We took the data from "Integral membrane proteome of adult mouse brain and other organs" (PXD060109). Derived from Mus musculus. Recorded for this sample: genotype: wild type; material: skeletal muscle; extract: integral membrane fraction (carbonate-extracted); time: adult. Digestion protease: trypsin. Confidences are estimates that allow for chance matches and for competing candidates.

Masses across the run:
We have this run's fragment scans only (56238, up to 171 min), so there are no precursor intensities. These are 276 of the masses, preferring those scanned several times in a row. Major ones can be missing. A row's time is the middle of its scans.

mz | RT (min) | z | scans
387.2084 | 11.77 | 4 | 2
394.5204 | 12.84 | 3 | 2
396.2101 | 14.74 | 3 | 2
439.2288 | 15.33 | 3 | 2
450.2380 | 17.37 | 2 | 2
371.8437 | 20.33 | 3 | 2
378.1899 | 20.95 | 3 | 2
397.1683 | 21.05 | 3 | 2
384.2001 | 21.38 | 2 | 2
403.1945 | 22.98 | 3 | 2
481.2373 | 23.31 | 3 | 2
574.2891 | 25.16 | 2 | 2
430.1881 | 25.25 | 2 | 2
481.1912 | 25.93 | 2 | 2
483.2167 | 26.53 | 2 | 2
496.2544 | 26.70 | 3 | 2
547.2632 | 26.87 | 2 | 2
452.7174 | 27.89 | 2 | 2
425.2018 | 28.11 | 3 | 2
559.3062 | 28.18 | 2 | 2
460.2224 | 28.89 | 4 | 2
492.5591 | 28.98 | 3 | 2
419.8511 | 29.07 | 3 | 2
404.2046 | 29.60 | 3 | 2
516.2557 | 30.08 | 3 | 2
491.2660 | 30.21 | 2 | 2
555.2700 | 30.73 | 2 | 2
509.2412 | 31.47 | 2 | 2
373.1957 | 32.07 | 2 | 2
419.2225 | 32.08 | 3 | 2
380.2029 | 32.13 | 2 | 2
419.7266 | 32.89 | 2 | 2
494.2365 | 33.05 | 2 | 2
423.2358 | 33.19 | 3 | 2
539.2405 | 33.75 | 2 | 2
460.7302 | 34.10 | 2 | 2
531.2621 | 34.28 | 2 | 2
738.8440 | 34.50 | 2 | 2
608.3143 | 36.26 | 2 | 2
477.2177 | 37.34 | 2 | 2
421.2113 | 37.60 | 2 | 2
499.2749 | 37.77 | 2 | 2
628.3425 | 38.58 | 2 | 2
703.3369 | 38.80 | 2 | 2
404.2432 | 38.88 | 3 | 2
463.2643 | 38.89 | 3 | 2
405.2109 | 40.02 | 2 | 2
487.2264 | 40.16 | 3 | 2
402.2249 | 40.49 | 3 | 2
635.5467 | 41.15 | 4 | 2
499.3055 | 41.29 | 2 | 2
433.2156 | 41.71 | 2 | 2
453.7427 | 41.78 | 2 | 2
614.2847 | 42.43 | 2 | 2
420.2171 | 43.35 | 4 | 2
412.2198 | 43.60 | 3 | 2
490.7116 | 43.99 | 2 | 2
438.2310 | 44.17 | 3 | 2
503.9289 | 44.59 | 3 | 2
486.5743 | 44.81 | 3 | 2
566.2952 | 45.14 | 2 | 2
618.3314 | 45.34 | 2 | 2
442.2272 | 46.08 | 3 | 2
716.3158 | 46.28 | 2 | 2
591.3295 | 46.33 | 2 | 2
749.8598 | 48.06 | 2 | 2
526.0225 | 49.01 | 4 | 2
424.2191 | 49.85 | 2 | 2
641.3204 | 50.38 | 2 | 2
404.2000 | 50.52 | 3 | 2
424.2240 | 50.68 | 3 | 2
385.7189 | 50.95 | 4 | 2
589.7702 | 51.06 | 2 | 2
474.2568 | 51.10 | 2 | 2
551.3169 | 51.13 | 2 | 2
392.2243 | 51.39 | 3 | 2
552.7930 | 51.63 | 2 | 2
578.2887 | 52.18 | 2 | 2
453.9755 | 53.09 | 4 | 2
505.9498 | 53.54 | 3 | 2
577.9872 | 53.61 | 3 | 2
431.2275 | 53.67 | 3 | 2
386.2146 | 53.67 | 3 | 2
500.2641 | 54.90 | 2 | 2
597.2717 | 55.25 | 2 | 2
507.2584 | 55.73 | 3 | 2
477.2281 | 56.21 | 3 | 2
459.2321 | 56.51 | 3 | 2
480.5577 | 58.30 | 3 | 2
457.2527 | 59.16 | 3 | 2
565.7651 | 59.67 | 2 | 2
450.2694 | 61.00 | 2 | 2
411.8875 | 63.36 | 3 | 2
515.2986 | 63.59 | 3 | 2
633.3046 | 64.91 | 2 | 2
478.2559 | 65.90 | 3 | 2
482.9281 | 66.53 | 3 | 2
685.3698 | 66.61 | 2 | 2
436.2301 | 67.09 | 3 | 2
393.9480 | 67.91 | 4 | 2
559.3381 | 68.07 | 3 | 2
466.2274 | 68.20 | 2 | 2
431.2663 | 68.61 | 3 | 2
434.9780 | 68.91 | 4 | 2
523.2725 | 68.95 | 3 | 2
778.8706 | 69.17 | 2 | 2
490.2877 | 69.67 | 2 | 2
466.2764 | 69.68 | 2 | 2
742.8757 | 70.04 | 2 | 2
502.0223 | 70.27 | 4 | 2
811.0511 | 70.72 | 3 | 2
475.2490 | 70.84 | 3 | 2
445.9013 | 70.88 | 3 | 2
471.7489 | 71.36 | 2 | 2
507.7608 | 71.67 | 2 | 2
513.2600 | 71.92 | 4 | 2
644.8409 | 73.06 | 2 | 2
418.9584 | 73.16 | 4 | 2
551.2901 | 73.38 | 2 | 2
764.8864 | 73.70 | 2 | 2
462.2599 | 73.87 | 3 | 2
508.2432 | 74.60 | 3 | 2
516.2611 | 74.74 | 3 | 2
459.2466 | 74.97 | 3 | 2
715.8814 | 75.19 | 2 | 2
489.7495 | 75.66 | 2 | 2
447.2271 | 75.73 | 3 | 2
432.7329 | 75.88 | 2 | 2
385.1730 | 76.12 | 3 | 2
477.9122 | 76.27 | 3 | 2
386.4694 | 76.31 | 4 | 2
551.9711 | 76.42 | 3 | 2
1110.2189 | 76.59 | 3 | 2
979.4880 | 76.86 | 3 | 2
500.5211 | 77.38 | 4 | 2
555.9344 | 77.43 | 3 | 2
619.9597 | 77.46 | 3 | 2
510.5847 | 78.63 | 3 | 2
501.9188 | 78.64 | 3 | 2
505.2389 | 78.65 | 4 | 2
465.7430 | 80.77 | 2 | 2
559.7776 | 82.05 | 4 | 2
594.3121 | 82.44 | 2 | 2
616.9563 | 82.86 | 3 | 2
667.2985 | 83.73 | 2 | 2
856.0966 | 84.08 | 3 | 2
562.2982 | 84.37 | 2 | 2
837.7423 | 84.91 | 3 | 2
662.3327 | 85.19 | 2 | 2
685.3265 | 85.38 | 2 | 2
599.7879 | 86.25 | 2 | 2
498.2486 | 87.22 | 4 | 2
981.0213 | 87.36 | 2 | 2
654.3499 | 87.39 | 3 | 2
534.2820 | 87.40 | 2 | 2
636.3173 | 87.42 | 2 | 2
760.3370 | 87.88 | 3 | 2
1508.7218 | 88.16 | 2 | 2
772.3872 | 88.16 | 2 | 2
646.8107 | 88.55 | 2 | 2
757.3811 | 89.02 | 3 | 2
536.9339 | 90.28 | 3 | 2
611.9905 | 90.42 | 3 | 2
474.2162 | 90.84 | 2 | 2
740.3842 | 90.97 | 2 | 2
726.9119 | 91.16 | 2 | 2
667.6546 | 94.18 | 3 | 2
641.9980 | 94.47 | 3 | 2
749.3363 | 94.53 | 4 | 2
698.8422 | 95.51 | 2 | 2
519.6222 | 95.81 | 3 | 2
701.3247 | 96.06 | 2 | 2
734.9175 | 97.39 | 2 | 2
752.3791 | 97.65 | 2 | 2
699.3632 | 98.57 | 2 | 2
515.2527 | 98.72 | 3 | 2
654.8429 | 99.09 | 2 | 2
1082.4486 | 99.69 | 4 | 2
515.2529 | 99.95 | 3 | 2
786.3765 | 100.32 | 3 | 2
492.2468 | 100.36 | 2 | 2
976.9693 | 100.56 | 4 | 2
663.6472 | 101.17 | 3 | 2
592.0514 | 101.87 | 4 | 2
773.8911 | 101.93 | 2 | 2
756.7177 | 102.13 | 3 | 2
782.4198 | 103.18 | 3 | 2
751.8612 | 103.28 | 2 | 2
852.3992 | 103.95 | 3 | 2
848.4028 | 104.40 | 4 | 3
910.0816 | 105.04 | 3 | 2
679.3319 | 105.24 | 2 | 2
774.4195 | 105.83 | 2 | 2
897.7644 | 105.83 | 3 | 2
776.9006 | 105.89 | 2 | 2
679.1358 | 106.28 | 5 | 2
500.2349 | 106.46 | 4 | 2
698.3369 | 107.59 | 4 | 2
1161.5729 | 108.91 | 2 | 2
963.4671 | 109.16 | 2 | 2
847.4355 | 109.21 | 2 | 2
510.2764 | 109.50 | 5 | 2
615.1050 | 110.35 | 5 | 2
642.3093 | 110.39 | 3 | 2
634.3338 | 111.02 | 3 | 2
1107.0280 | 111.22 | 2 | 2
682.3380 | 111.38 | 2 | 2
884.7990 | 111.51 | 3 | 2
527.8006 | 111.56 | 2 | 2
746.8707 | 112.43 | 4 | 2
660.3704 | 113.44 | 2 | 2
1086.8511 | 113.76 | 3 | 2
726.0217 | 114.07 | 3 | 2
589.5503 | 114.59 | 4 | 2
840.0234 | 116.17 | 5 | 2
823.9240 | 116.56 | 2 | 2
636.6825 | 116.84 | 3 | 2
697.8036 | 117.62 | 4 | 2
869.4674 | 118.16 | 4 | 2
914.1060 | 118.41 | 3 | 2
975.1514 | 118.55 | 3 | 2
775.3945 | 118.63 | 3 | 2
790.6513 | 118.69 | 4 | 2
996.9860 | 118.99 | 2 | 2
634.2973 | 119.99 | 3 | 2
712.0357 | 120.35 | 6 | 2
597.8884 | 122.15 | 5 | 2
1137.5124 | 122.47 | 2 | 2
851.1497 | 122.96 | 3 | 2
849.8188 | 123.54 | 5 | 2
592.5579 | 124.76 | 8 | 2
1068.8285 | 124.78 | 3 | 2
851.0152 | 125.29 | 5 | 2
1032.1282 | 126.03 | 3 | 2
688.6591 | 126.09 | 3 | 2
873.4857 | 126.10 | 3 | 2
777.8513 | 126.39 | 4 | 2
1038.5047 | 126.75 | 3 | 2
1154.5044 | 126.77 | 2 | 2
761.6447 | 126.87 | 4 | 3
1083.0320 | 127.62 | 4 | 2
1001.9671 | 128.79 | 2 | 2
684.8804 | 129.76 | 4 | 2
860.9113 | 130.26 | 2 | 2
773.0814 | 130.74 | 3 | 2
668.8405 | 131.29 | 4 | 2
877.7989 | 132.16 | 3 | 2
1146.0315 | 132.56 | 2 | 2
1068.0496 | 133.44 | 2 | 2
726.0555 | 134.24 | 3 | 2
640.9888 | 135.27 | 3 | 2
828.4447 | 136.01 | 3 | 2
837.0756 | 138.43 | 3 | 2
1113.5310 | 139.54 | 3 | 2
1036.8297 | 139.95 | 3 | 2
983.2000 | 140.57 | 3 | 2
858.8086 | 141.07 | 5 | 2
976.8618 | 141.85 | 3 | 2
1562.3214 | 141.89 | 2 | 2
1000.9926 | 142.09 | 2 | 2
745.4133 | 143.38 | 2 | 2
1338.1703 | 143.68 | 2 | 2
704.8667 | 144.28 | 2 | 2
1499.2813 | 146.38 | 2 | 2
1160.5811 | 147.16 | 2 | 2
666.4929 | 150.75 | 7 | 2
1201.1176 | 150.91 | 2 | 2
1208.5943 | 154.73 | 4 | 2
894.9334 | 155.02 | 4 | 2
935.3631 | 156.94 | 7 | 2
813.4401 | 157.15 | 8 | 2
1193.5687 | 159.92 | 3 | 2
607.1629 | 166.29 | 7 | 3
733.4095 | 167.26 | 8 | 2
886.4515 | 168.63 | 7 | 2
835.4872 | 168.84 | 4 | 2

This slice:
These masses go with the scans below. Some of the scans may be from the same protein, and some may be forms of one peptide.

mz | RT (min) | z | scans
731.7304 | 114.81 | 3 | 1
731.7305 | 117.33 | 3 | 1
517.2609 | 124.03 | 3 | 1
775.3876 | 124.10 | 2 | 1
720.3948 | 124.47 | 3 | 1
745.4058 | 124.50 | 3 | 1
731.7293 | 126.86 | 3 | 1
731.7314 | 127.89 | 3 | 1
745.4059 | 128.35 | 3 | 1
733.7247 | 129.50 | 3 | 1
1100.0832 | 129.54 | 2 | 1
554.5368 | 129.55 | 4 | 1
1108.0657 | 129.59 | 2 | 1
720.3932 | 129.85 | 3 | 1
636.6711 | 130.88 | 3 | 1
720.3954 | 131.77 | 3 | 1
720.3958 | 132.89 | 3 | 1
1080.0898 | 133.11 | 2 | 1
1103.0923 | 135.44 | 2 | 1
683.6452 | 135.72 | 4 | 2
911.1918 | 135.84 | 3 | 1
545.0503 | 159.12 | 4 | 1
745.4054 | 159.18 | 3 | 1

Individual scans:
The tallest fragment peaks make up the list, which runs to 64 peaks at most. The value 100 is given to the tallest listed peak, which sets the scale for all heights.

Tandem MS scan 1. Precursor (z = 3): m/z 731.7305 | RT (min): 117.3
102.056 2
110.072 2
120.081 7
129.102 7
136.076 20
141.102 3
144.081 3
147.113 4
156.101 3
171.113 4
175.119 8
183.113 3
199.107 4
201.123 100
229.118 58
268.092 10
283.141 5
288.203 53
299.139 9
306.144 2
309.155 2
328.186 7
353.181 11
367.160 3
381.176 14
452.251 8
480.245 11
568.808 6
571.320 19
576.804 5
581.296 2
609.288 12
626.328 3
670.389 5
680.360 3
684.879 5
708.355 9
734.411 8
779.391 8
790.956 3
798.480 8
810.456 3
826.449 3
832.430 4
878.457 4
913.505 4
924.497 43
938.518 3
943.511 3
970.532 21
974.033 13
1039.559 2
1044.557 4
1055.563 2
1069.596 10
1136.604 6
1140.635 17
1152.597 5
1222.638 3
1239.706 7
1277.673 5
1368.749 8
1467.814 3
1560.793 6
Best match: DIVP[+15.9949]GDIVEVAVGDKVPADIR
Estimated probability: 0.35
Alternative assignments: DIVP[+15.9949]GDIVEVAVGDKVPADLR [0.35]
Peak assignments under the best match:
* 175.119 = y1
* 288.203 = y2
* 571.320 = y5
* 670.389 = y6
* 798.480 = y7
* 913.505 = y8
* 970.532 = y9
* 1069.596 = y10
* 1140.635 = y11
* 1239.706 = y12
* 1368.749 = y13
* 684.879 = y13(2+)
* 1467.814 = y14
* 734.411 = y14(2+)
* 790.956 = y15(2+)
* 229.118 = b2
* 328.186 = b3
* 924.497 = y18-18(2+)
* 974.033 = y19-18(2+)
* 480.245 = b5-18
* 708.355 = b7-18
* 201.123 = a2
* 171.113 = VA internal
* 102.056 = imm E

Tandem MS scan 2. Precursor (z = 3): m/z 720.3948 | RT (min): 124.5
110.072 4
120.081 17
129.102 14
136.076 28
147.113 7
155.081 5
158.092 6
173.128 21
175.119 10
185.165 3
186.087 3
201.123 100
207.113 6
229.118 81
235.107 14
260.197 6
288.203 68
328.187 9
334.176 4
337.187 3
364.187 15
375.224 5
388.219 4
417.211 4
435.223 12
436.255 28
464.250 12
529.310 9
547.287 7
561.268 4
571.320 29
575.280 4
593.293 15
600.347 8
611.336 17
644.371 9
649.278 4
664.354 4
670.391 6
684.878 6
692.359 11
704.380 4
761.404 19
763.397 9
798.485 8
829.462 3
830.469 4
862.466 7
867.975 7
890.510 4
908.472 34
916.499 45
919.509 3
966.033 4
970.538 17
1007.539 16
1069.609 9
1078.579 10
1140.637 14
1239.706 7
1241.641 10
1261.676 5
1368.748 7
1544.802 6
Best match: DIVPGD[-18.0106]IVEVAVGDKVPADIR
Estimated probability: 0.45
Alternative assignments: DIVPGD[-18.0106]IVEVAVGDKVPADLR [0.45]
Peak assignments under the best match:
* 175.119 = y1
* 288.203 = y2
* 571.320 = y5
* 670.391 = y6
* 798.485 = y7
* 970.538 = y9
* 1069.609 = y10
* 1140.637 = y11
* 1239.706 = y12
* 1368.748 = y13
* 684.878 = y13(2+)
* 867.975 = y17(2+)
* 916.499 = y18(2+)
* 611.336 = y18(3+)
* 966.033 = y19(2+)
* 229.118 = b2
* 328.187 = b3
* 692.359 = b7
* 158.092 = y1-17
* 464.250 = b5-18
* 561.268 = b6-18
* 201.123 = a2
* 155.081 = PG internal
* 593.293 = PGD[-18.0106]IVE internal

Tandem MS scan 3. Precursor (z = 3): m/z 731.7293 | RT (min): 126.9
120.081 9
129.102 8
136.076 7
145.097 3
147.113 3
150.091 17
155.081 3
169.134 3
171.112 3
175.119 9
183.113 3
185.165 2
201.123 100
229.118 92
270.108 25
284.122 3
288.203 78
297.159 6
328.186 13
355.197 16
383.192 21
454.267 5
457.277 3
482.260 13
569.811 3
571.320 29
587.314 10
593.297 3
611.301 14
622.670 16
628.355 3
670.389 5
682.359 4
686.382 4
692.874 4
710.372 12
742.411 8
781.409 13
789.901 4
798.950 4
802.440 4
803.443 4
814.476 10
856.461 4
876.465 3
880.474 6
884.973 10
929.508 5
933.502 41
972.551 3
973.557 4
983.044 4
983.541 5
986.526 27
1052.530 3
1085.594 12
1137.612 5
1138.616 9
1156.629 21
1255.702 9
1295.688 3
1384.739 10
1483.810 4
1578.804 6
Best match: DIVPGDIVEVAVGDKVP[+15.9949]ADIR
Estimated probability: 0.35
Alternative assignments: DIVPGDIVEVAVGDKVP[+15.9949]ADLR [0.35]
Peak assignments under the best match:
* 175.119 = y1
* 288.203 = y2
* 587.314 = y5
* 686.382 = y6
* 814.476 = y7
* 929.508 = y8
* 986.526 = y9
* 1085.594 = y10
* 1156.629 = y11
* 1255.702 = y12
* 628.355 = y12(2+)
* 1384.739 = y13
* 692.874 = y13(2+)
* 1483.810 = y14
* 742.411 = y14(2+)
* 798.950 = y15(2+)
* 856.461 = y16(2+)
* 884.973 = y17(2+)
* 933.502 = y18(2+)
* 622.670 = y18(3+)
* 983.044 = y19(2+)
* 229.118 = b2
* 328.186 = b3
* 482.260 = b5
* 710.372 = b7
* 1138.616 = y11-18
* 569.811 = y11-18(2+)
* 876.465 = y17-17(2+)
* 201.123 = a2
* 454.267 = a5
* 155.081 = PG internal
* 171.112 = VA internal
* 270.108 = PGD internal
* 383.192 = PGDI internal
* 611.301 = PGDIVE internal
* 983.541 = y19(2+) iso1

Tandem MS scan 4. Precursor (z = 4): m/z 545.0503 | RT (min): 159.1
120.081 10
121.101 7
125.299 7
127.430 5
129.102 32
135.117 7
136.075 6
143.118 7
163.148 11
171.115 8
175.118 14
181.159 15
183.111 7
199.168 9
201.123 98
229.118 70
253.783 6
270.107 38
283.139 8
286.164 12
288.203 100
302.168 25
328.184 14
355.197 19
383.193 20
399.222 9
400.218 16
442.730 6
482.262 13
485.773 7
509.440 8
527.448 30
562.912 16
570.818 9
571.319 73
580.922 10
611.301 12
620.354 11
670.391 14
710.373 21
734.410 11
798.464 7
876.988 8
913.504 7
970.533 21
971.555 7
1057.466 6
Best match: DIVPGDIVEVAVGDKVPADIR
Estimated probability: 0.50
Alternative assignments: DIVPGDIVEVAVGDKVPADLR [0.50]
Peak assignments under the best match:
* 175.118 = y1
* 288.203 = y2
* 571.319 = y5
* 286.164 = y5(2+)
* 670.391 = y6
* 913.504 = y8
* 970.533 = y9
* 485.773 = y9(2+)
* 570.818 = y11(2+)
* 620.354 = y12(2+)
* 734.410 = y14(2+)
* 876.988 = y17(2+)
* 229.118 = b2
* 328.184 = b3
* 482.262 = b5
* 710.373 = b7
* 201.123 = a2
* 270.107 = PGD internal
* 383.193 = PGDI internal
* 399.222 = VEVA internal
* 400.218 = VGDK internal
* 611.301 = PGDIVE internal

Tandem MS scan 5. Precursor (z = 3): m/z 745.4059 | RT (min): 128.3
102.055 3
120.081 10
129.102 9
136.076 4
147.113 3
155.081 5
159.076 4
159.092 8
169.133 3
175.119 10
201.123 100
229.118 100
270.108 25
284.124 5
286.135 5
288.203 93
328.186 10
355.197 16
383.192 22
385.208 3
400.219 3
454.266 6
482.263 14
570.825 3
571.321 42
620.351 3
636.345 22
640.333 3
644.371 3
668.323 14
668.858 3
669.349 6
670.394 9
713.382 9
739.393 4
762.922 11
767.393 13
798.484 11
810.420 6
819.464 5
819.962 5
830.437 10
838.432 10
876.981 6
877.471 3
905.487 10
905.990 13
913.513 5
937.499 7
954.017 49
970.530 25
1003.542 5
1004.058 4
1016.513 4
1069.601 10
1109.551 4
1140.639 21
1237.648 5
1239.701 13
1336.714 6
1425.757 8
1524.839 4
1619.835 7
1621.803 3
Best match: DIVPGDIVE[+57.0215]VAVGDKVPADIR
Estimated probability: 0.45
Alternative assignments: DIVPGDIVE[+57.0215]VAVGDKVPADLR [0.45]
Peak assignments under the best match:
* 175.119 = y1
* 288.203 = y2
* 571.321 = y5
* 670.394 = y6
* 798.484 = y7
* 913.513 = y8
* 970.530 = y9
* 1069.601 = y10
* 1140.639 = y11
* 570.825 = y11(2+)
* 1239.701 = y12
* 620.351 = y12(2+)
* 1425.757 = y13
* 713.382 = y13(2+)
* 1524.839 = y14
* 762.922 = y14(2+)
* 819.464 = y15(2+)
* 876.981 = y16(2+)
* 905.487 = y17(2+)
* 954.017 = y18(2+)
* 636.345 = y18(3+)
* 1003.542 = y19(2+)
* 229.118 = b2
* 328.186 = b3
* 482.263 = b5
* 201.123 = a2
* 454.266 = a5
* 739.393 = precursor-18(3+)
* 155.081 = PG internal
* 270.108 = PGD internal
* 284.124 = PAD internal
* 383.192 = PGDI internal
* 385.208 = VE[+57.0215]V internal
* 400.219 = VGDK internal
* 668.323 = PGDIVE[+57.0215] internal
* 819.962 = y15(2+) iso1
* 905.990 = y17(2+) iso1

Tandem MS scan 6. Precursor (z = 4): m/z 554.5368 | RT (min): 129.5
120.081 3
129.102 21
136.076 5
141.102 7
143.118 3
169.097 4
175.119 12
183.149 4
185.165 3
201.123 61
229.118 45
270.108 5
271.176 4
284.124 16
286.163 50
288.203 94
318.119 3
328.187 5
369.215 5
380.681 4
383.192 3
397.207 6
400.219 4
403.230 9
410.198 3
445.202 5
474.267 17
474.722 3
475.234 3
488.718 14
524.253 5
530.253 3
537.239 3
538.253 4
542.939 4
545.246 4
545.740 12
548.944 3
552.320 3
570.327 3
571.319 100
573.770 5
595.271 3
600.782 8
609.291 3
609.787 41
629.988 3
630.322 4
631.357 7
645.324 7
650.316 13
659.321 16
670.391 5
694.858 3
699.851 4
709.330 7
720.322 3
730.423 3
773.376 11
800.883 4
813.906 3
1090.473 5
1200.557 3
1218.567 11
Best match: DIVPGDIVEVAVGDKVPADIR, carrying a calcium ion in place of two protons (+37.947 Da) at an undetermined site
Estimated probability: 0.20
Alternative assignments: DIVPGDIVEVAVGDKVPADLR with a calcium ion in place of two protons (+37.947 Da); the site is not settled [0.20]
Peak assignments under the best match:
* 175.119 = y1
* 288.203 = y2
* 403.230 = y3
* 474.267 = y4
* 571.319 = y5
* 286.163 = y5(2+)
* 670.391 = y6
* 629.988 = y18(3+)
* 229.118 = b2
* 328.187 = b3
* 773.376 = b15(2+)
* 271.176 = y2-17
* 813.906 = b16-18(2+)
* 201.123 = a2
* 141.102 = PA-28 internal
* 169.097 = PA internal
* 284.124 = PAD internal
* 383.192 = VPAD internal
* 397.207 = PADI internal
* 400.219 = VGDK internal
* 630.322 = y18(3+) iso1

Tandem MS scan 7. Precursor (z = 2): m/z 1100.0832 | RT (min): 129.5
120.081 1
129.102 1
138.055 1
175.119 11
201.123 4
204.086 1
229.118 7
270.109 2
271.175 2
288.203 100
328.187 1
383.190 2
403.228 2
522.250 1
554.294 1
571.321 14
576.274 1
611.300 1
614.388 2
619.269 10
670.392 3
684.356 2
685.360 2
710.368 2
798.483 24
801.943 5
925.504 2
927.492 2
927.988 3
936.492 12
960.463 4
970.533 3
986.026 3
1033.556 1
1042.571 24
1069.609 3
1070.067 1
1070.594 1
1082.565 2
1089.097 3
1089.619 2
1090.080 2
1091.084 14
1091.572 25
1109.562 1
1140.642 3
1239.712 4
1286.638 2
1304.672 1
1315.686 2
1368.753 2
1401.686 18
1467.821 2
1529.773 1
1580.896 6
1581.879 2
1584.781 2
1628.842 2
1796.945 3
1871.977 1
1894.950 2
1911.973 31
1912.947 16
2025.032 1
Best match: DIVPGDIVEVAVGDKVPADIR, carrying a sodium ion in place of a proton (+21.982 Da) at an undetermined site
Estimated probability: 0.45
Alternative assignments: DIVPGDIVEVAVGDKVPADLR plus a sodium ion in place of a proton (+21.982 Da), site not determined [0.45]
Peak assignments under the best match:
* 175.119 = y1
* 288.203 = y2
* 403.228 = y3
* 571.321 = y5
* 670.392 = y6
* 798.483 = y7
* 970.533 = y9
* 1069.609 = y10
* 1140.642 = y11
* 1239.712 = y12
* 1368.753 = y13
* 1467.821 = y14
* 1580.896 = y15
* 1871.977 = y18
* 936.492 = y18(2+)
* 986.026 = y19(2+)
* 1042.571 = y20(2+)
* 229.118 = b2
* 328.187 = b3
* 619.269 = b6
* 960.463 = b9
* 1286.638 = b13
* 1401.686 = b14
* 1529.773 = b15
* 1628.842 = b16
* 1796.945 = b18
* 1911.973 = b19
* 2025.032 = b20
* 271.175 = y2-17
* 554.294 = y5-17
* 927.492 = y18-18(2+)
* 927.988 = y18-17(2+)
* 1033.556 = y20-18(2+)
* 1894.950 = b19-17
* 201.123 = a2
* 1091.084 = precursor-18(2+)
* 1091.572 = precursor-17(2+)
* 383.190 = VPAD internal

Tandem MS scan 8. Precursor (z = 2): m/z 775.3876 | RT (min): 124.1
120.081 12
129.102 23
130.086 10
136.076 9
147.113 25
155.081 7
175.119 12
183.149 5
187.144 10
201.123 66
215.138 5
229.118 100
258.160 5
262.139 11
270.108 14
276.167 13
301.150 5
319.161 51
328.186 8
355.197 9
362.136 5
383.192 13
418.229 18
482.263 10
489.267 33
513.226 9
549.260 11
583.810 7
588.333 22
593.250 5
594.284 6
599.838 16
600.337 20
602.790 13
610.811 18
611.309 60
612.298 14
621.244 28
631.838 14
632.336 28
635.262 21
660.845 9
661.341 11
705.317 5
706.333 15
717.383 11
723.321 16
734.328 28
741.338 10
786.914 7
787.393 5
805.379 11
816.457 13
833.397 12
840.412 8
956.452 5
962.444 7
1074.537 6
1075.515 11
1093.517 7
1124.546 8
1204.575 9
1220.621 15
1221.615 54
Best match: DIVPGDIVEVAVGDK with an aluminium ion in place of three protons (+23.958 Da); the site is not settled
Estimated probability: 0.90
Alternative assignments: none in contention
Peak assignments:
* 147.113 = y1
* 262.139 = y2
* 319.161 = y3
* 418.229 = y4
* 489.267 = y5
* 588.333 = y6
* 717.383 = y7
* 229.118 = b2
* 328.186 = b3
* 482.263 = b5
* 621.244 = b6
* 734.328 = b7
* 833.397 = b8
* 962.444 = b9
* 129.102 = y1-18
* 130.086 = y1-17
* 301.150 = y3-18
* 1204.575 = y12-18
* 602.790 = y12-18(2+)
* 201.123 = a2
* 593.250 = a6
* 706.333 = a7
* 155.081 = PG internal
* 635.262 = PGD[+23.9581]IVE internal

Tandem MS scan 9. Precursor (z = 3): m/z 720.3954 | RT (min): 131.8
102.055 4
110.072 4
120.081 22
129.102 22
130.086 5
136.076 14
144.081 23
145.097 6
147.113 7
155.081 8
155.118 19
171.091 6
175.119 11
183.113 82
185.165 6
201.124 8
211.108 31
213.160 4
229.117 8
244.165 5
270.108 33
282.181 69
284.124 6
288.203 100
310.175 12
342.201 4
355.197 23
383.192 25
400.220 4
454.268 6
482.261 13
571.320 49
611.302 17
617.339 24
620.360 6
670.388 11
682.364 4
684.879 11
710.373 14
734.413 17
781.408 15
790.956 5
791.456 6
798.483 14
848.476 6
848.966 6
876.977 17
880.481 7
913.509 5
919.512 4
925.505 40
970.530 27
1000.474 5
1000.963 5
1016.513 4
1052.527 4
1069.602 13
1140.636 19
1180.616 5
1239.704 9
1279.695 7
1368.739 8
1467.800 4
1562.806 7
Best match: D[-18.0106]IVPGDIVEVAVGDKVPADIR
Estimated probability: 0.45
Alternative assignments: D[-18.0106]IVPGDIVEVAVGDKVPADLR [0.45]
Peak assignments under the best match:
* 175.119 = y1
* 288.203 = y2
* 571.320 = y5
* 670.388 = y6
* 798.483 = y7
* 913.509 = y8
* 970.530 = y9
* 1069.602 = y10
* 1140.636 = y11
* 1239.704 = y12
* 620.360 = y12(2+)
* 1368.739 = y13
* 684.879 = y13(2+)
* 734.413 = y14(2+)
* 790.956 = y15(2+)
* 876.977 = y17(2+)
* 925.505 = y18(2+)
* 617.339 = y18(3+)
* 211.108 = b2
* 310.175 = b3
* 183.113 = a2
* 282.181 = a3
* 155.081 = PG internal
* 185.165 = IV-28 internal
* 201.124 = DI-28 internal
* 213.160 = IV internal
* 229.117 = DI internal
* 270.108 = PGD internal
* 284.124 = PAD internal
* 342.201 = IVE internal
* 383.192 = PGDI internal
* 400.220 = VGDK internal
* 482.261 = PGDIV internal
* 611.302 = PGDIVE internal
* 102.055 = imm E
* 791.456 = y15(2+) iso1

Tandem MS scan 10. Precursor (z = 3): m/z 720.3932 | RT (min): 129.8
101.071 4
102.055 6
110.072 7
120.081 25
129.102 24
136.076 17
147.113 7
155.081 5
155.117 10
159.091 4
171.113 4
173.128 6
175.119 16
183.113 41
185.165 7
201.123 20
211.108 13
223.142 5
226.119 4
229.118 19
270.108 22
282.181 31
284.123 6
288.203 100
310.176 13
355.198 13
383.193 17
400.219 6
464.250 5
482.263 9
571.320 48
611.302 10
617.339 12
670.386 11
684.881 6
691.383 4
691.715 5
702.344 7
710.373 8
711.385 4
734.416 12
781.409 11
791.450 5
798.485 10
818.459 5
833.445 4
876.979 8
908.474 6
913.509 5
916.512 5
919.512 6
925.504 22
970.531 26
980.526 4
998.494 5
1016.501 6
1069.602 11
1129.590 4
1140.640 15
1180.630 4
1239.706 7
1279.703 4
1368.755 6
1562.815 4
Best match: D[-18.0106]IVPGDIVEVAVGDKVPADIR
Estimated probability: 0.45
Alternative assignments: D[-18.0106]IVPGDIVEVAVGDKVPADLR [0.45]
Peak assignments under the best match:
* 175.119 = y1
* 288.203 = y2
* 571.320 = y5
* 670.386 = y6
* 798.485 = y7
* 913.509 = y8
* 970.531 = y9
* 1069.602 = y10
* 1140.640 = y11
* 1239.706 = y12
* 1368.755 = y13
* 684.881 = y13(2+)
* 734.416 = y14(2+)
* 876.979 = y17(2+)
* 925.504 = y18(2+)
* 617.339 = y18(3+)
* 211.108 = b2
* 310.176 = b3
* 464.250 = b5
* 183.113 = a2
* 282.181 = a3
* 155.081 = PG internal
* 171.113 = VA internal
* 201.123 = DI-28 internal
* 229.118 = DI internal
* 270.108 = PGD internal
* 284.123 = PAD internal
* 383.193 = PGDI internal
* 400.219 = VGDK internal
* 482.263 = PGDIV internal
* 611.302 = PGDIVE internal
* 102.055 = imm E

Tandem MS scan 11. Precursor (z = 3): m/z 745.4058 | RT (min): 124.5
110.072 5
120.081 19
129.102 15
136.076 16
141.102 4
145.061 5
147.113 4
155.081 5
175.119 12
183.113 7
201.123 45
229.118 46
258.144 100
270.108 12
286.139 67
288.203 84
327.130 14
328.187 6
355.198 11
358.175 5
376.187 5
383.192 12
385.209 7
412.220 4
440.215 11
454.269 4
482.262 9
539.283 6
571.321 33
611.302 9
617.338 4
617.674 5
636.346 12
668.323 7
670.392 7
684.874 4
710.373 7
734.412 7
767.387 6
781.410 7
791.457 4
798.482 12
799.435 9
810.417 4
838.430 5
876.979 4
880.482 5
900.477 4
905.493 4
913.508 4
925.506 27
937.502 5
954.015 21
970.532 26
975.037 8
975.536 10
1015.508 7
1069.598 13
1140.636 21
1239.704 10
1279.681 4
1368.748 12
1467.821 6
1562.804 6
Best match: [+57.0215]-DIVPGDIVEVAVGDKVPADIR
Estimated probability: 0.40
Alternative assignments: D[+57.0215]IVPGDIVEVAVGDKVPADIR [0.20]; DIVPGD[+57.0215]IVEVAVGDKVPADIR [0.05]; DIVPGD[+57.0215]IVEVAVGDKVPADLR [0.05]
Peak assignments under the best match:
* 175.119 = y1
* 288.203 = y2
* 571.321 = y5
* 670.392 = y6
* 798.482 = y7
* 913.508 = y8
* 970.532 = y9
* 1069.598 = y10
* 1140.636 = y11
* 1239.704 = y12
* 1368.748 = y13
* 684.874 = y13(2+)
* 1467.821 = y14
* 734.412 = y14(2+)
* 876.979 = y17(2+)
* 925.506 = y18(2+)
* 617.338 = y18(3+)
* 975.037 = y19(2+)
* 286.139 = b2
* 385.209 = b3
* 482.262 = b4
* 539.283 = b5
* 767.387 = b7
* 145.061 = a1
* 258.144 = a2
* 454.269 = a4
* 155.081 = PG internal
* 201.123 = DI-28 internal
* 229.118 = DI internal
* 270.108 = PGD internal
* 328.187 = DIV internal
* 383.192 = PGDI internal
* 611.302 = PGDIVE internal
* 617.674 = y18(3+) iso1
* 975.536 = y19(2+) iso1

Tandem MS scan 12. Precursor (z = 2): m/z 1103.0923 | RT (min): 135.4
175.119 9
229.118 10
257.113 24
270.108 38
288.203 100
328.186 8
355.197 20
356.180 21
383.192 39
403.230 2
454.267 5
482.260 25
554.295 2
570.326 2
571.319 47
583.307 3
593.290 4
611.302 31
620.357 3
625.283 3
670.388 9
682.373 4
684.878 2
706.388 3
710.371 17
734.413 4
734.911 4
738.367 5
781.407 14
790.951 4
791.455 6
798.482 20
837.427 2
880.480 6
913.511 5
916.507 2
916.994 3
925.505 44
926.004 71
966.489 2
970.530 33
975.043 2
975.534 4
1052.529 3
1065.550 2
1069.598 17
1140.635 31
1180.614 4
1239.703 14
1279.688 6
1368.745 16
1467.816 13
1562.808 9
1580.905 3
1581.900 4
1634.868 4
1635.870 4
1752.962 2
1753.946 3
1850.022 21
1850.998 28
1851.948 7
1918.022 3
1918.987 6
Best match: [+27.9949]-DIVPGDIVEVAVGDKVPADIR
Estimated probability: 0.40
Alternative assignments: [+27.9949]-DIVPGDIVEVAVGDKVPADLR [0.40]
Peak assignments under the best match:
* 175.119 = y1
* 288.203 = y2
* 403.230 = y3
* 571.319 = y5
* 670.388 = y6
* 798.482 = y7
* 913.511 = y8
* 970.530 = y9
* 1069.598 = y10
* 1140.635 = y11
* 1239.703 = y12
* 620.357 = y12(2+)
* 1368.745 = y13
* 684.878 = y13(2+)
* 1467.816 = y14
* 734.413 = y14(2+)
* 1580.905 = y15
* 790.951 = y15(2+)
* 1752.962 = y17
* 925.505 = y18(2+)
* 975.043 = y19(2+)
* 257.113 = b2
* 356.180 = b3
* 625.283 = b6
* 738.367 = b7
* 837.427 = b8
* 1065.550 = b10
* 1634.868 = b16
* 554.295 = y5-17
* 916.507 = y18-18(2+)
* 916.994 = y18-17(2+)
* 229.118 = a2
* 328.186 = a3
* 710.371 = a7
* 270.108 = PGD internal
* 383.192 = PGDI internal
* 482.260 = PGDIV internal
* 611.302 = PGDIVE internal
* 734.911 = y14(2+) iso1
* 791.455 = y15(2+) iso1
* 926.004 = y18(2+) iso1
* 1581.900 = y15 iso1
* 1635.870 = b16 iso1

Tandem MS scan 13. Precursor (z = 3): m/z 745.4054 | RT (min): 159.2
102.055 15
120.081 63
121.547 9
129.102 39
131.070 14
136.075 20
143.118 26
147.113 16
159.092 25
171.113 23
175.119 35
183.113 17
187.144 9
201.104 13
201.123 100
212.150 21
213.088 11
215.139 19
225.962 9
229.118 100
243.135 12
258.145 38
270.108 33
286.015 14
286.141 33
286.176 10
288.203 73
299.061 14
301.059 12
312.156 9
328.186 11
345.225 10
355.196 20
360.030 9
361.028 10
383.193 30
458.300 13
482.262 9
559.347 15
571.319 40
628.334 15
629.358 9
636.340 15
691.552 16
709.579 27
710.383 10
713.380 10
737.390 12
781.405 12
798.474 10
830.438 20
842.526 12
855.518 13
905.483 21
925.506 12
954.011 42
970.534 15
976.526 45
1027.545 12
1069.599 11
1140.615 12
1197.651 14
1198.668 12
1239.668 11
Best match: DIVPGDIVEVAVGDK[+57.0215]VPADIR
Estimated probability: 0.25
Alternative assignments: DIVPGDIVEVAVGDK[+57.0215]VPADLR [0.25]; DIVPGDIVEVAVGD[+57.0215]KVPADIR [0.05]
Peak assignments under the best match:
* 175.119 = y1
* 288.203 = y2
* 571.319 = y5
* 855.518 = y7
* 970.534 = y8
* 1027.545 = y9
* 1197.651 = y11
* 713.380 = y13(2+)
* 905.483 = y17(2+)
* 954.011 = y18(2+)
* 636.340 = y18(3+)
* 229.118 = b2
* 328.186 = b3
* 482.262 = b5
* 710.383 = b7
* 201.123 = a2
* 270.108 = PGD internal
* 286.141 = GDI internal
* 383.193 = PGDI internal
* 102.055 = imm E

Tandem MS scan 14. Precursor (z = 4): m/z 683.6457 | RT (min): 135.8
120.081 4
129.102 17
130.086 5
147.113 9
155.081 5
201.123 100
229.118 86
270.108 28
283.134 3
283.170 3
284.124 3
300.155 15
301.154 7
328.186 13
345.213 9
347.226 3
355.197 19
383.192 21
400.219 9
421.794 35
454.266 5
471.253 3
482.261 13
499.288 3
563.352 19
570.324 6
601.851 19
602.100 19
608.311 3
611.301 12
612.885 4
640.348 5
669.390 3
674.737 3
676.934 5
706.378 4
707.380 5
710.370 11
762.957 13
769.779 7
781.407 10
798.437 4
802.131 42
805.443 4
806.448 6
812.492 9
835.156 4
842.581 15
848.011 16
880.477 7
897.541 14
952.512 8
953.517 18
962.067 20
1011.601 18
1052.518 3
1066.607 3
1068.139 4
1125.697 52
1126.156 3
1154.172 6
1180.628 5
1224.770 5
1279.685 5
Compared with scan 8, the neutral mass is about 1181.79 Da heavier. The peaks in common include that scan's b2, b3, b5 and y1.
Best match: DIVPGDIVEVAVGDKVPADIRILSIK
Estimated probability: 0.99
Alternative assignments: none in contention
Peak assignments:
* 147.113 = y1
* 347.226 = y3
* 842.581 = y7
* 421.794 = y7(2+)
* 1125.697 = y10
* 563.352 = y10(2+)
* 1224.770 = y11
* 612.885 = y11(2+)
* 676.934 = y12(2+)
* 762.957 = y14(2+)
* 812.492 = y15(2+)
* 848.011 = y16(2+)
* 897.541 = y17(2+)
* 962.067 = y18(2+)
* 1011.601 = y19(2+)
* 674.737 = y19(3+)
* 1068.139 = y20(2+)
* 1154.172 = y22(2+)
* 769.779 = y22(3+)
* 802.131 = y23(3+)
* 601.851 = y23(4+)
* 835.156 = y24(3+)
* 229.118 = b2
* 328.186 = b3
* 482.261 = b5
* 710.370 = b7
* 129.102 = y1-18
* 130.086 = y1-17
* 201.123 = a2
* 454.266 = a5
* 155.081 = PG internal
* 270.108 = PGD internal
* 284.124 = PAD internal
* 383.192 = PGDI internal
* 400.219 = VGDK internal
* 611.301 = PGDIVE internal
* 602.100 = y23(4+) iso1
Likely co-fragmented peptide: ADLIFVVFDPTK, 2+, precursor 682.88. Ions: b3 300.155, y3 345.213, y6 706.378, y7 805.443, y8 952.512

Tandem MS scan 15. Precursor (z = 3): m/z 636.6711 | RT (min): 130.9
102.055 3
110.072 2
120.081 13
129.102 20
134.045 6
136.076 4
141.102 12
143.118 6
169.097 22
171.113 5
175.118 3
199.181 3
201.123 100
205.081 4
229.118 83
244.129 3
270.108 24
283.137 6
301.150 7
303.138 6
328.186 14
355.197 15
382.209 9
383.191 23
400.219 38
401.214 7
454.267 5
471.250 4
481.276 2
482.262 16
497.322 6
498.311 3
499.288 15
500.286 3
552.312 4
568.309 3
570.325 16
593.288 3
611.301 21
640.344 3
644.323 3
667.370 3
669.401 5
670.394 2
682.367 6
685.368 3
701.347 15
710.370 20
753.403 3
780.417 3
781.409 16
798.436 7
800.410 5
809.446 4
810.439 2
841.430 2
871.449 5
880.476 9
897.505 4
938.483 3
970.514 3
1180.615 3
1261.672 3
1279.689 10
Relative to scan 14, the neutral mass is about 823.56 Da lighter. Recurring here: scan 14's b2, b3, b5 and b7.
Best match: DIVPGDIVEVAVGDKVPAD
Estimated probability: 0.99
Alternative assignments: none in contention
Peak assignments:
* 134.045 = y1
* 205.081 = y2
* 644.323 = y6
* 701.347 = y7
* 800.410 = y8
* 871.449 = y9
* 970.514 = y10
* 229.118 = b2
* 328.186 = b3
* 482.262 = b5
* 710.370 = b7
* 809.446 = b8
* 938.483 = b9
* 383.191 = y4-18
* 1180.615 = y12-18
* 201.123 = a2
* 454.267 = a5
* 141.102 = PA-28 internal
* 143.118 = VA-28 internal
* 169.097 = PA internal
* 171.113 = VA internal
* 244.129 = DK internal
* 270.108 = PGD internal
* 301.150 = GDK internal
* 400.219 = VGDK internal
* 611.301 = PGDIVE internal
* 102.055 = imm E

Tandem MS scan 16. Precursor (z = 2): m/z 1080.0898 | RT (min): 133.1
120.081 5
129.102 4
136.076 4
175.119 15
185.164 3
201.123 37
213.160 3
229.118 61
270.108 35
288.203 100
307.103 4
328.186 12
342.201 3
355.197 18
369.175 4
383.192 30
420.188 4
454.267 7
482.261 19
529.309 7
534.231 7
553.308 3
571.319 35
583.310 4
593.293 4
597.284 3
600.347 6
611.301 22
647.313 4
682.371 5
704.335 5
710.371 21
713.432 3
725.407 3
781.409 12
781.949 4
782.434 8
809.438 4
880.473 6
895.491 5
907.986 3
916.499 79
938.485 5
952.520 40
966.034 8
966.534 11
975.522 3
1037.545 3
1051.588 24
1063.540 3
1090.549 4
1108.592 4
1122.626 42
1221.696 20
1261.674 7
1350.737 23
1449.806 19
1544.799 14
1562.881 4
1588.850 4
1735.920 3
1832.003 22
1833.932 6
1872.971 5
Best match: DIVPGDIVEVAVGD[-18.0106]KVPADIR
Estimated probability: 0.45
Alternative assignments: DIVPGDIVEVAVGD[-18.0106]KVPADLR [0.45]
Peak assignments under the best match:
* 175.119 = y1
* 288.203 = y2
* 571.319 = y5
* 895.491 = y8
* 952.520 = y9
* 1051.588 = y10
* 1122.626 = y11
* 1221.696 = y12
* 1350.737 = y13
* 1449.806 = y14
* 725.407 = y14(2+)
* 1562.881 = y15
* 781.949 = y15(2+)
* 1832.003 = y18
* 916.499 = y18(2+)
* 966.034 = y19(2+)
* 229.118 = b2
* 328.186 = b3
* 482.261 = b5
* 597.284 = b6
* 710.371 = b7
* 809.438 = b8
* 938.485 = b9
* 1037.545 = b10
* 1108.592 = b11
* 1588.850 = b16
* 553.308 = y5-18
* 907.986 = y18-17(2+)
* 201.123 = a2
* 454.267 = a5
* 185.164 = IV-28 internal
* 213.160 = IV internal
* 270.108 = PGD internal
* 342.201 = IVE internal
* 369.175 = VPGD internal
* 383.192 = PGDI internal
* 611.301 = PGDIVE internal
* 966.534 = y19(2+) iso1

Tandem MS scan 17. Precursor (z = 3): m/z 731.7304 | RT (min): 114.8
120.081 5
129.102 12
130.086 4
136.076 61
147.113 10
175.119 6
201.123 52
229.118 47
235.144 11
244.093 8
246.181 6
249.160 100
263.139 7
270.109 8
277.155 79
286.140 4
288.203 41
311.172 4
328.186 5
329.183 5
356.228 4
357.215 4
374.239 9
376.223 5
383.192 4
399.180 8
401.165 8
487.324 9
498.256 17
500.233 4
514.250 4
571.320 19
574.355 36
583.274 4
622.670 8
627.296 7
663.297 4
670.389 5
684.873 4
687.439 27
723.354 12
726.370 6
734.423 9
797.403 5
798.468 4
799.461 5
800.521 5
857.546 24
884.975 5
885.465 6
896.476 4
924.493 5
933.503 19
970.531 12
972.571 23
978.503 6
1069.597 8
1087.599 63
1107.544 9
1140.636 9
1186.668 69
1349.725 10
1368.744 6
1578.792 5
Best match: DIVP[+15.9949]GDIVEVAVGDKVPADIR
Estimated probability: 0.30
Alternative assignments: DIVP[+15.9949]GDIVEVAVGDKVPADLR [0.30]
Peak assignments under the best match:
* 175.119 = y1
* 288.203 = y2
* 571.320 = y5
* 670.389 = y6
* 970.531 = y9
* 1069.597 = y10
* 1140.636 = y11
* 1368.744 = y13
* 684.873 = y13(2+)
* 933.503 = y18(2+)
* 622.670 = y18(3+)
* 229.118 = b2
* 328.186 = b3
* 498.256 = b5
* 726.370 = b7
* 277.155 = y5-18(2+)
* 896.476 = y8-17
* 924.493 = y18-18(2+)
* 201.123 = a2
* 286.140 = GDI internal
* 383.192 = VPAD internal
* 627.296 = P[+15.9949]GDIVE internal

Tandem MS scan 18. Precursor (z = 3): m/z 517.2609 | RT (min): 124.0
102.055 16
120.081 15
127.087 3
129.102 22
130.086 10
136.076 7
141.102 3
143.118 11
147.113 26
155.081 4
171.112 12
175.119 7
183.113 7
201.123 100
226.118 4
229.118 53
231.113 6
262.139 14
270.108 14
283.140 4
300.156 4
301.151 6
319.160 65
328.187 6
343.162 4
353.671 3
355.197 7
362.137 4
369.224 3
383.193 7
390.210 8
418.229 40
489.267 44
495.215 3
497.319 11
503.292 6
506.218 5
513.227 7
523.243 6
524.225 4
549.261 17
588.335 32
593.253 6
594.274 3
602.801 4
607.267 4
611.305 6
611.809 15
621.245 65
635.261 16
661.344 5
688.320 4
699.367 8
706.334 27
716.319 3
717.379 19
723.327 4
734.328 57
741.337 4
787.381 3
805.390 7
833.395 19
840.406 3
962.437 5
The same neutral mass as scan 8, at another charge and at about the same time. The peaks in common include scan 8's b9, y1, y2, y3, y4, y5, y6 and y7.
Best match: DIVPGDIVEVAVGDK with an aluminium ion in place of three protons (+23.958 Da); the site is not settled
Estimated probability: 0.90
Alternative assignments: none in contention
Peak assignments:
* 147.113 = y1
* 262.139 = y2
* 319.160 = y3
* 418.229 = y4
* 489.267 = y5
* 588.335 = y6
* 717.379 = y7
* 229.118 = b2
* 328.187 = b3
* 621.245 = b6
* 734.328 = b7
* 833.395 = b8
* 962.437 = b9
* 129.102 = y1-18
* 130.086 = y1-17
* 301.151 = y3-18
* 699.367 = y7-18
* 716.319 = b7-18
* 201.123 = a2
* 593.253 = a6
* 706.334 = a7
* 127.087 = PG-28 internal
* 143.118 = VA-28 internal
* 155.081 = PG internal
* 171.112 = VA internal
* 300.156 = EVA internal
* 343.162 = AVGD internal
* 506.218 = PGD[+23.9581]IV internal
* 635.261 = PGD[+23.9581]IVE internal
* 102.055 = imm E

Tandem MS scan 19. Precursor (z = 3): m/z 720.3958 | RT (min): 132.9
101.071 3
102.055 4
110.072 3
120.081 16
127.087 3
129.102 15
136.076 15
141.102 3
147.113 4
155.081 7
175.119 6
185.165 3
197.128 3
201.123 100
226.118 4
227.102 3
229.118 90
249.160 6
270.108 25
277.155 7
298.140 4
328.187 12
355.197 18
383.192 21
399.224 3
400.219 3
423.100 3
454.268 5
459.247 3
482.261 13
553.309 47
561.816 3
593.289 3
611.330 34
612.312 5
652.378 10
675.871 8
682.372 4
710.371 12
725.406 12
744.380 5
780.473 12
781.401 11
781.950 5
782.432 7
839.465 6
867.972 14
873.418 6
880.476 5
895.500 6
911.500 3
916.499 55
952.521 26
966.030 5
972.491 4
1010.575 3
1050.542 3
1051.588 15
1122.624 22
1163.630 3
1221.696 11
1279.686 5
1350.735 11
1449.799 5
Best match: DIVPGDIVEVAVGDKVPAD[-18.0106]IR
Estimated probability: 0.45
Alternative assignments: DIVPGDIVEVAVGDKVPAD[-18.0106]LR [0.45]
Peak assignments under the best match:
* 175.119 = y1
* 553.309 = y5
* 277.155 = y5(2+)
* 652.378 = y6
* 780.473 = y7
* 895.500 = y8
* 952.521 = y9
* 1051.588 = y10
* 1122.624 = y11
* 561.816 = y11(2+)
* 1221.696 = y12
* 1350.735 = y13
* 675.871 = y13(2+)
* 1449.799 = y14
* 725.406 = y14(2+)
* 781.950 = y15(2+)
* 839.465 = y16(2+)
* 867.972 = y17(2+)
* 916.499 = y18(2+)
* 611.330 = y18(3+)
* 966.030 = y19(2+)
* 229.118 = b2
* 328.187 = b3
* 482.261 = b5
* 710.371 = b7
* 201.123 = a2
* 454.268 = a5
* 682.372 = a7
* 127.087 = PG-28 internal
* 155.081 = PG internal
* 197.128 = VP internal
* 270.108 = PGD internal
* 383.192 = PGDI internal
* 399.224 = VEVA internal
* 400.219 = VGDK internal
* 102.055 = imm E

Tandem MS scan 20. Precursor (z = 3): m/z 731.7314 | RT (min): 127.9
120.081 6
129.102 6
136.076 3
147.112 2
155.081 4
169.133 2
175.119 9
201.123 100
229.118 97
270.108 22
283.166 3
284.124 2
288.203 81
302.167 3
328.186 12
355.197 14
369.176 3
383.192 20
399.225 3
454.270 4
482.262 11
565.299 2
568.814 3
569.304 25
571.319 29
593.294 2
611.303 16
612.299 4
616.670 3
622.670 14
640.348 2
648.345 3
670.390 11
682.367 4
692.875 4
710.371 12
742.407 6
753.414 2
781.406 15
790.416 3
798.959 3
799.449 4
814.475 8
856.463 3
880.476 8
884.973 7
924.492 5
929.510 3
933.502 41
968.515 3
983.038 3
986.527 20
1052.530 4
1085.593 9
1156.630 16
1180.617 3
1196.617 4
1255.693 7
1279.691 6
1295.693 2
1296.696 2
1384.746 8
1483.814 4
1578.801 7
Best match: no peptide assigned

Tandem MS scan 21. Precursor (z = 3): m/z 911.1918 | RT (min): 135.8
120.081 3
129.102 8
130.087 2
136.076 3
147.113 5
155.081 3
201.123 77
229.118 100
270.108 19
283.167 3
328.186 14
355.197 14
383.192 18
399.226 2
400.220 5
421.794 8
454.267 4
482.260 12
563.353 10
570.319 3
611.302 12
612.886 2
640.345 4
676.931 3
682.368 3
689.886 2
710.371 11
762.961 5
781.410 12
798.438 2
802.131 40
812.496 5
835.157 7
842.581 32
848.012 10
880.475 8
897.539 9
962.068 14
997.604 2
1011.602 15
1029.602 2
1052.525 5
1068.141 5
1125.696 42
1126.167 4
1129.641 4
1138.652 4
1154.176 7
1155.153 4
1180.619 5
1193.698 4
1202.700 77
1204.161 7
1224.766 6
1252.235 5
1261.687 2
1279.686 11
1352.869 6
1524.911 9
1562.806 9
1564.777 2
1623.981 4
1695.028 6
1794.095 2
Same neutral mass as scan 14, at another charge and at about the same time. Recurring here: scan 14's y16(2+), y17(2+), y18(2+), y19(2+), y20(2+), y22(2+), y23(3+) and y24(3+).
Best match: DIVPGDIVEVAVGDKVPADIRILSIK
Estimated probability: 0.99
Alternative assignments: none in contention
Peak assignments:
* 147.113 = y1
* 842.581 = y7
* 421.794 = y7(2+)
* 1125.696 = y10
* 563.353 = y10(2+)
* 1224.766 = y11
* 612.886 = y11(2+)
* 1352.869 = y12
* 676.931 = y12(2+)
* 1524.911 = y14
* 762.961 = y14(2+)
* 1623.981 = y15
* 812.496 = y15(2+)
* 1695.028 = y16
* 848.012 = y16(2+)
* 1794.095 = y17
* 897.539 = y17(2+)
* 962.068 = y18(2+)
* 1011.602 = y19(2+)
* 1068.141 = y20(2+)
* 1154.176 = y22(2+)
* 1202.700 = y23(2+)
* 802.131 = y23(3+)
* 1252.235 = y24(2+)
* 835.157 = y24(3+)
* 229.118 = b2
* 328.186 = b3
* 482.260 = b5
* 710.371 = b7
* 129.102 = y1-18
* 130.087 = y1-17
* 1193.698 = y23-18(2+)
* 201.123 = a2
* 454.267 = a5
* 155.081 = PG internal
* 270.108 = PGD internal
* 383.192 = PGDI internal
* 399.226 = VEVA internal
* 400.220 = VGDK internal
* 611.302 = PGDIVE internal

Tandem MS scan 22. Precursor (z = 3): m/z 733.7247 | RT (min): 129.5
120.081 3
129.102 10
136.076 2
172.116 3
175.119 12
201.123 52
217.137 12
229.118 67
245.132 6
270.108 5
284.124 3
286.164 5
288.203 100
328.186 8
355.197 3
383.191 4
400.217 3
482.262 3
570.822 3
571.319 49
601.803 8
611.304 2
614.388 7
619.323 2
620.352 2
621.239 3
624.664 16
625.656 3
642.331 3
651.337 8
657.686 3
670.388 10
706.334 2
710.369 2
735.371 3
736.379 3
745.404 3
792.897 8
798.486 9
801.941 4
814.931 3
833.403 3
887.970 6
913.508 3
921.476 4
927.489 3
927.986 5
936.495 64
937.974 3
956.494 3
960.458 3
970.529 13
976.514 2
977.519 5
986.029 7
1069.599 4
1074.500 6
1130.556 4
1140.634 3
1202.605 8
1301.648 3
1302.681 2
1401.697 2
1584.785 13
Best match: DIVPGDIVEVAVGDKVPADIR + a sodium ion in place of a proton (+21.982 Da) (site open)
Estimated probability: 0.45
Alternative assignments: DIVPGDIVEVAVGDKVPADLR plus a sodium ion in place of a proton (+21.982 Da), site not determined [0.45]
Peak assignments under the best match:
* 175.119 = y1
* 288.203 = y2
* 571.319 = y5
* 286.164 = y5(2+)
* 670.388 = y6
* 798.486 = y7
* 913.508 = y8
* 970.529 = y9
* 1069.599 = y10
* 1140.634 = y11
* 570.822 = y11(2+)
* 620.352 = y12(2+)
* 745.404 = y14(2+)
* 801.941 = y15(2+)
* 887.970 = y17(2+)
* 936.495 = y18(2+)
* 624.664 = y18(3+)
* 986.029 = y19(2+)
* 657.686 = y19(3+)
* 229.118 = b2
* 328.186 = b3
* 482.262 = b5
* 710.369 = b7
* 960.458 = b9
* 1130.556 = b11
* 1401.697 = b14
* 814.931 = b16(2+)
* 956.494 = b19(2+)
* 927.489 = y18-18(2+)
* 927.986 = y18-17(2+)
* 977.519 = y19-17(2+)
* 201.123 = a2
* 270.108 = PGD internal
* 284.124 = PAD internal
* 383.191 = PGDI internal
* 400.217 = VGDK internal

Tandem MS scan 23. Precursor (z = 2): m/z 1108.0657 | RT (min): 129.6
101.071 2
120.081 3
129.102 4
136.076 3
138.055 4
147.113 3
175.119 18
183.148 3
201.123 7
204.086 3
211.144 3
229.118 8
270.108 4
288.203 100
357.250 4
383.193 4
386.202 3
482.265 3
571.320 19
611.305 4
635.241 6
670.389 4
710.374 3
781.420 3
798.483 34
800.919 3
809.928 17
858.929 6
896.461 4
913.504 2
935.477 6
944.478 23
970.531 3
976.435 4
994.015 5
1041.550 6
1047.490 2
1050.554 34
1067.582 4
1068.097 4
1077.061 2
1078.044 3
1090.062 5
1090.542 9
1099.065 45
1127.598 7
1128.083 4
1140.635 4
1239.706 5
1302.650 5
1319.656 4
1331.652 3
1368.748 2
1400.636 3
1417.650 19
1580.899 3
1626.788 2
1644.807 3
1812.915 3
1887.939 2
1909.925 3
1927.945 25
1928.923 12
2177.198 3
Best match: DIVPGDIVEVAVGDKVPADIR, carrying a calcium ion in place of two protons (+37.947 Da) at an undetermined site
Estimated probability: 0.45
Alternative assignments: DIVPGDIVEVAVGDKVPADLR with a calcium ion in place of two protons (+37.947 Da) (unlocalised) [0.45]
Peak assignments under the best match:
* 175.119 = y1
* 288.203 = y2
* 571.320 = y5
* 670.389 = y6
* 798.483 = y7
* 913.504 = y8
* 970.531 = y9
* 1140.635 = y11
* 1239.706 = y12
* 1368.748 = y13
* 1580.899 = y15
* 1887.939 = y18
* 944.478 = y18(2+)
* 994.015 = y19(2+)
* 1050.554 = y20(2+)
* 229.118 = b2
* 482.265 = b5
* 635.241 = b6
* 976.435 = b9
* 1417.650 = b14
* 1644.807 = b16
* 1812.915 = b18
* 1927.945 = b19
* 386.202 = y3-17
* 858.929 = y16-17(2+)
* 935.477 = y18-18(2+)
* 1041.550 = y20-18(2+)
* 1909.925 = b19-18
* 201.123 = a2
* 1099.065 = precursor-18(2+)
* 383.193 = VPAD internal

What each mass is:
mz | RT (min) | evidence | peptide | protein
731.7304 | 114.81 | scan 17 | DIVP[+15.9949]GDIVEVAVGDKVPADIR (only a guess) | Atp2a1 (or a close relative), if the peptide is right
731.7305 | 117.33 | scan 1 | DIVP[+15.9949]GDIVEVAVGDKVPADIR (only a guess) | Atp2a1 (or a close relative), if the peptide is right
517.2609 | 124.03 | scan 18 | DIVPGDIVEVAVGDK and an aluminium ion in place of three protons (+23.958 Da), position not fixed by the fragments | Atp2a1 (or a close relative)
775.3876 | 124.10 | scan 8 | DIVPGDIVEVAVGDK with an aluminium ion in place of three protons (+23.958 Da); the site is not settled | Atp2a1 (or a close relative)
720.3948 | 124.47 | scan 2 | DIVPGD[-18.0106]IVEVAVGDKVPADIR (I or L uncertain) | Atp2a1 (or a close relative)
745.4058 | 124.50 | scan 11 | [+57.0215]-DIVPGDIVEVAVGDKVPADIR (only a guess) | Atp2a1 (or a close relative), if the peptide is right
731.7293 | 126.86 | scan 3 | DIVPGDIVEVAVGDKVP[+15.9949]ADIR (only a guess) | Atp2a1 (or a close relative), if the peptide is right
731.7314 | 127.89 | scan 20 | unassigned | -
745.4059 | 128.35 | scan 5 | DIVPGDIVE[+57.0215]VAVGDKVPADIR (I or L uncertain) | Atp2a1 (or a close relative)
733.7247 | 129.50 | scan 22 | DIVPGDIVEVAVGDKVPADIR plus a sodium ion in place of a proton (+21.982 Da), site not determined (I or L uncertain) | Atp2a1 (or a close relative)
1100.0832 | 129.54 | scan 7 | DIVPGDIVEVAVGDKVPADIR with a sodium ion in place of a proton (+21.982 Da); the site is not settled (I or L uncertain) | Atp2a1 (or a close relative)
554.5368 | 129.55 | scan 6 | DIVPGDIVEVAVGDKVPADIR with a calcium ion in place of two protons (+37.947 Da) (unlocalised) (only a guess) | Atp2a1 (or a close relative), if the peptide is right
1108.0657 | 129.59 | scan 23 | DIVPGDIVEVAVGDKVPADIR + a calcium ion in place of two protons (+37.947 Da) (site open) (I or L uncertain) | Atp2a1 (or a close relative)
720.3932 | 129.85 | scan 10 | D[-18.0106]IVPGDIVEVAVGDKVPADIR (I or L uncertain) | Atp2a1 (or a close relative)
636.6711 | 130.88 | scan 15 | DIVPGDIVEVAVGDKVPAD | Atp2a1 (or a close relative)
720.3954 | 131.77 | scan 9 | D[-18.0106]IVPGDIVEVAVGDKVPADIR (I or L uncertain) | Atp2a1 (or a close relative)
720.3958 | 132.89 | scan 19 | DIVPGDIVEVAVGDKVPAD[-18.0106]IR (I or L uncertain) | Atp2a1 (or a close relative)
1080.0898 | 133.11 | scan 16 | DIVPGDIVEVAVGD[-18.0106]KVPADIR (I or L uncertain) | Atp2a1 (or a close relative)
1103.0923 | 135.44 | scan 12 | [+27.9949]-DIVPGDIVEVAVGDKVPADIR (only a guess) | Atp2a1 (or a close relative), if the peptide is right
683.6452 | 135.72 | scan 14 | DIVPGDIVEVAVGDKVPADIRILSIK | Atp2a1
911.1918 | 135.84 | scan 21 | DIVPGDIVEVAVGDKVPADIRILSIK | Atp2a1
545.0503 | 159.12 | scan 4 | DIVPGDIVEVAVGDKVPADIR (I or L uncertain) | Atp2a1 (or a close relative)
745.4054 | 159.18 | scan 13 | DIVPGDIVEVAVGDK[+57.0215]VPADIR (only a guess) | Atp2a1 (or a close relative), if the peptide is right

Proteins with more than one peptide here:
- Scans 2, 4, 5, 7, 8, 9, 10, 14, 15, 16, 18, 19, 21, 22 and 23: 4 peptides of Sarcoplasmic/endoplasmic reticulum calcium ATPase 1 (Atp2a1, Q8R429). These scans cover residues 144-169 of its 994 residues. 3 of the peptides could also come from a close relative. Scans 1, 3, 6, 11, 12, 13 and 17 may belong here too.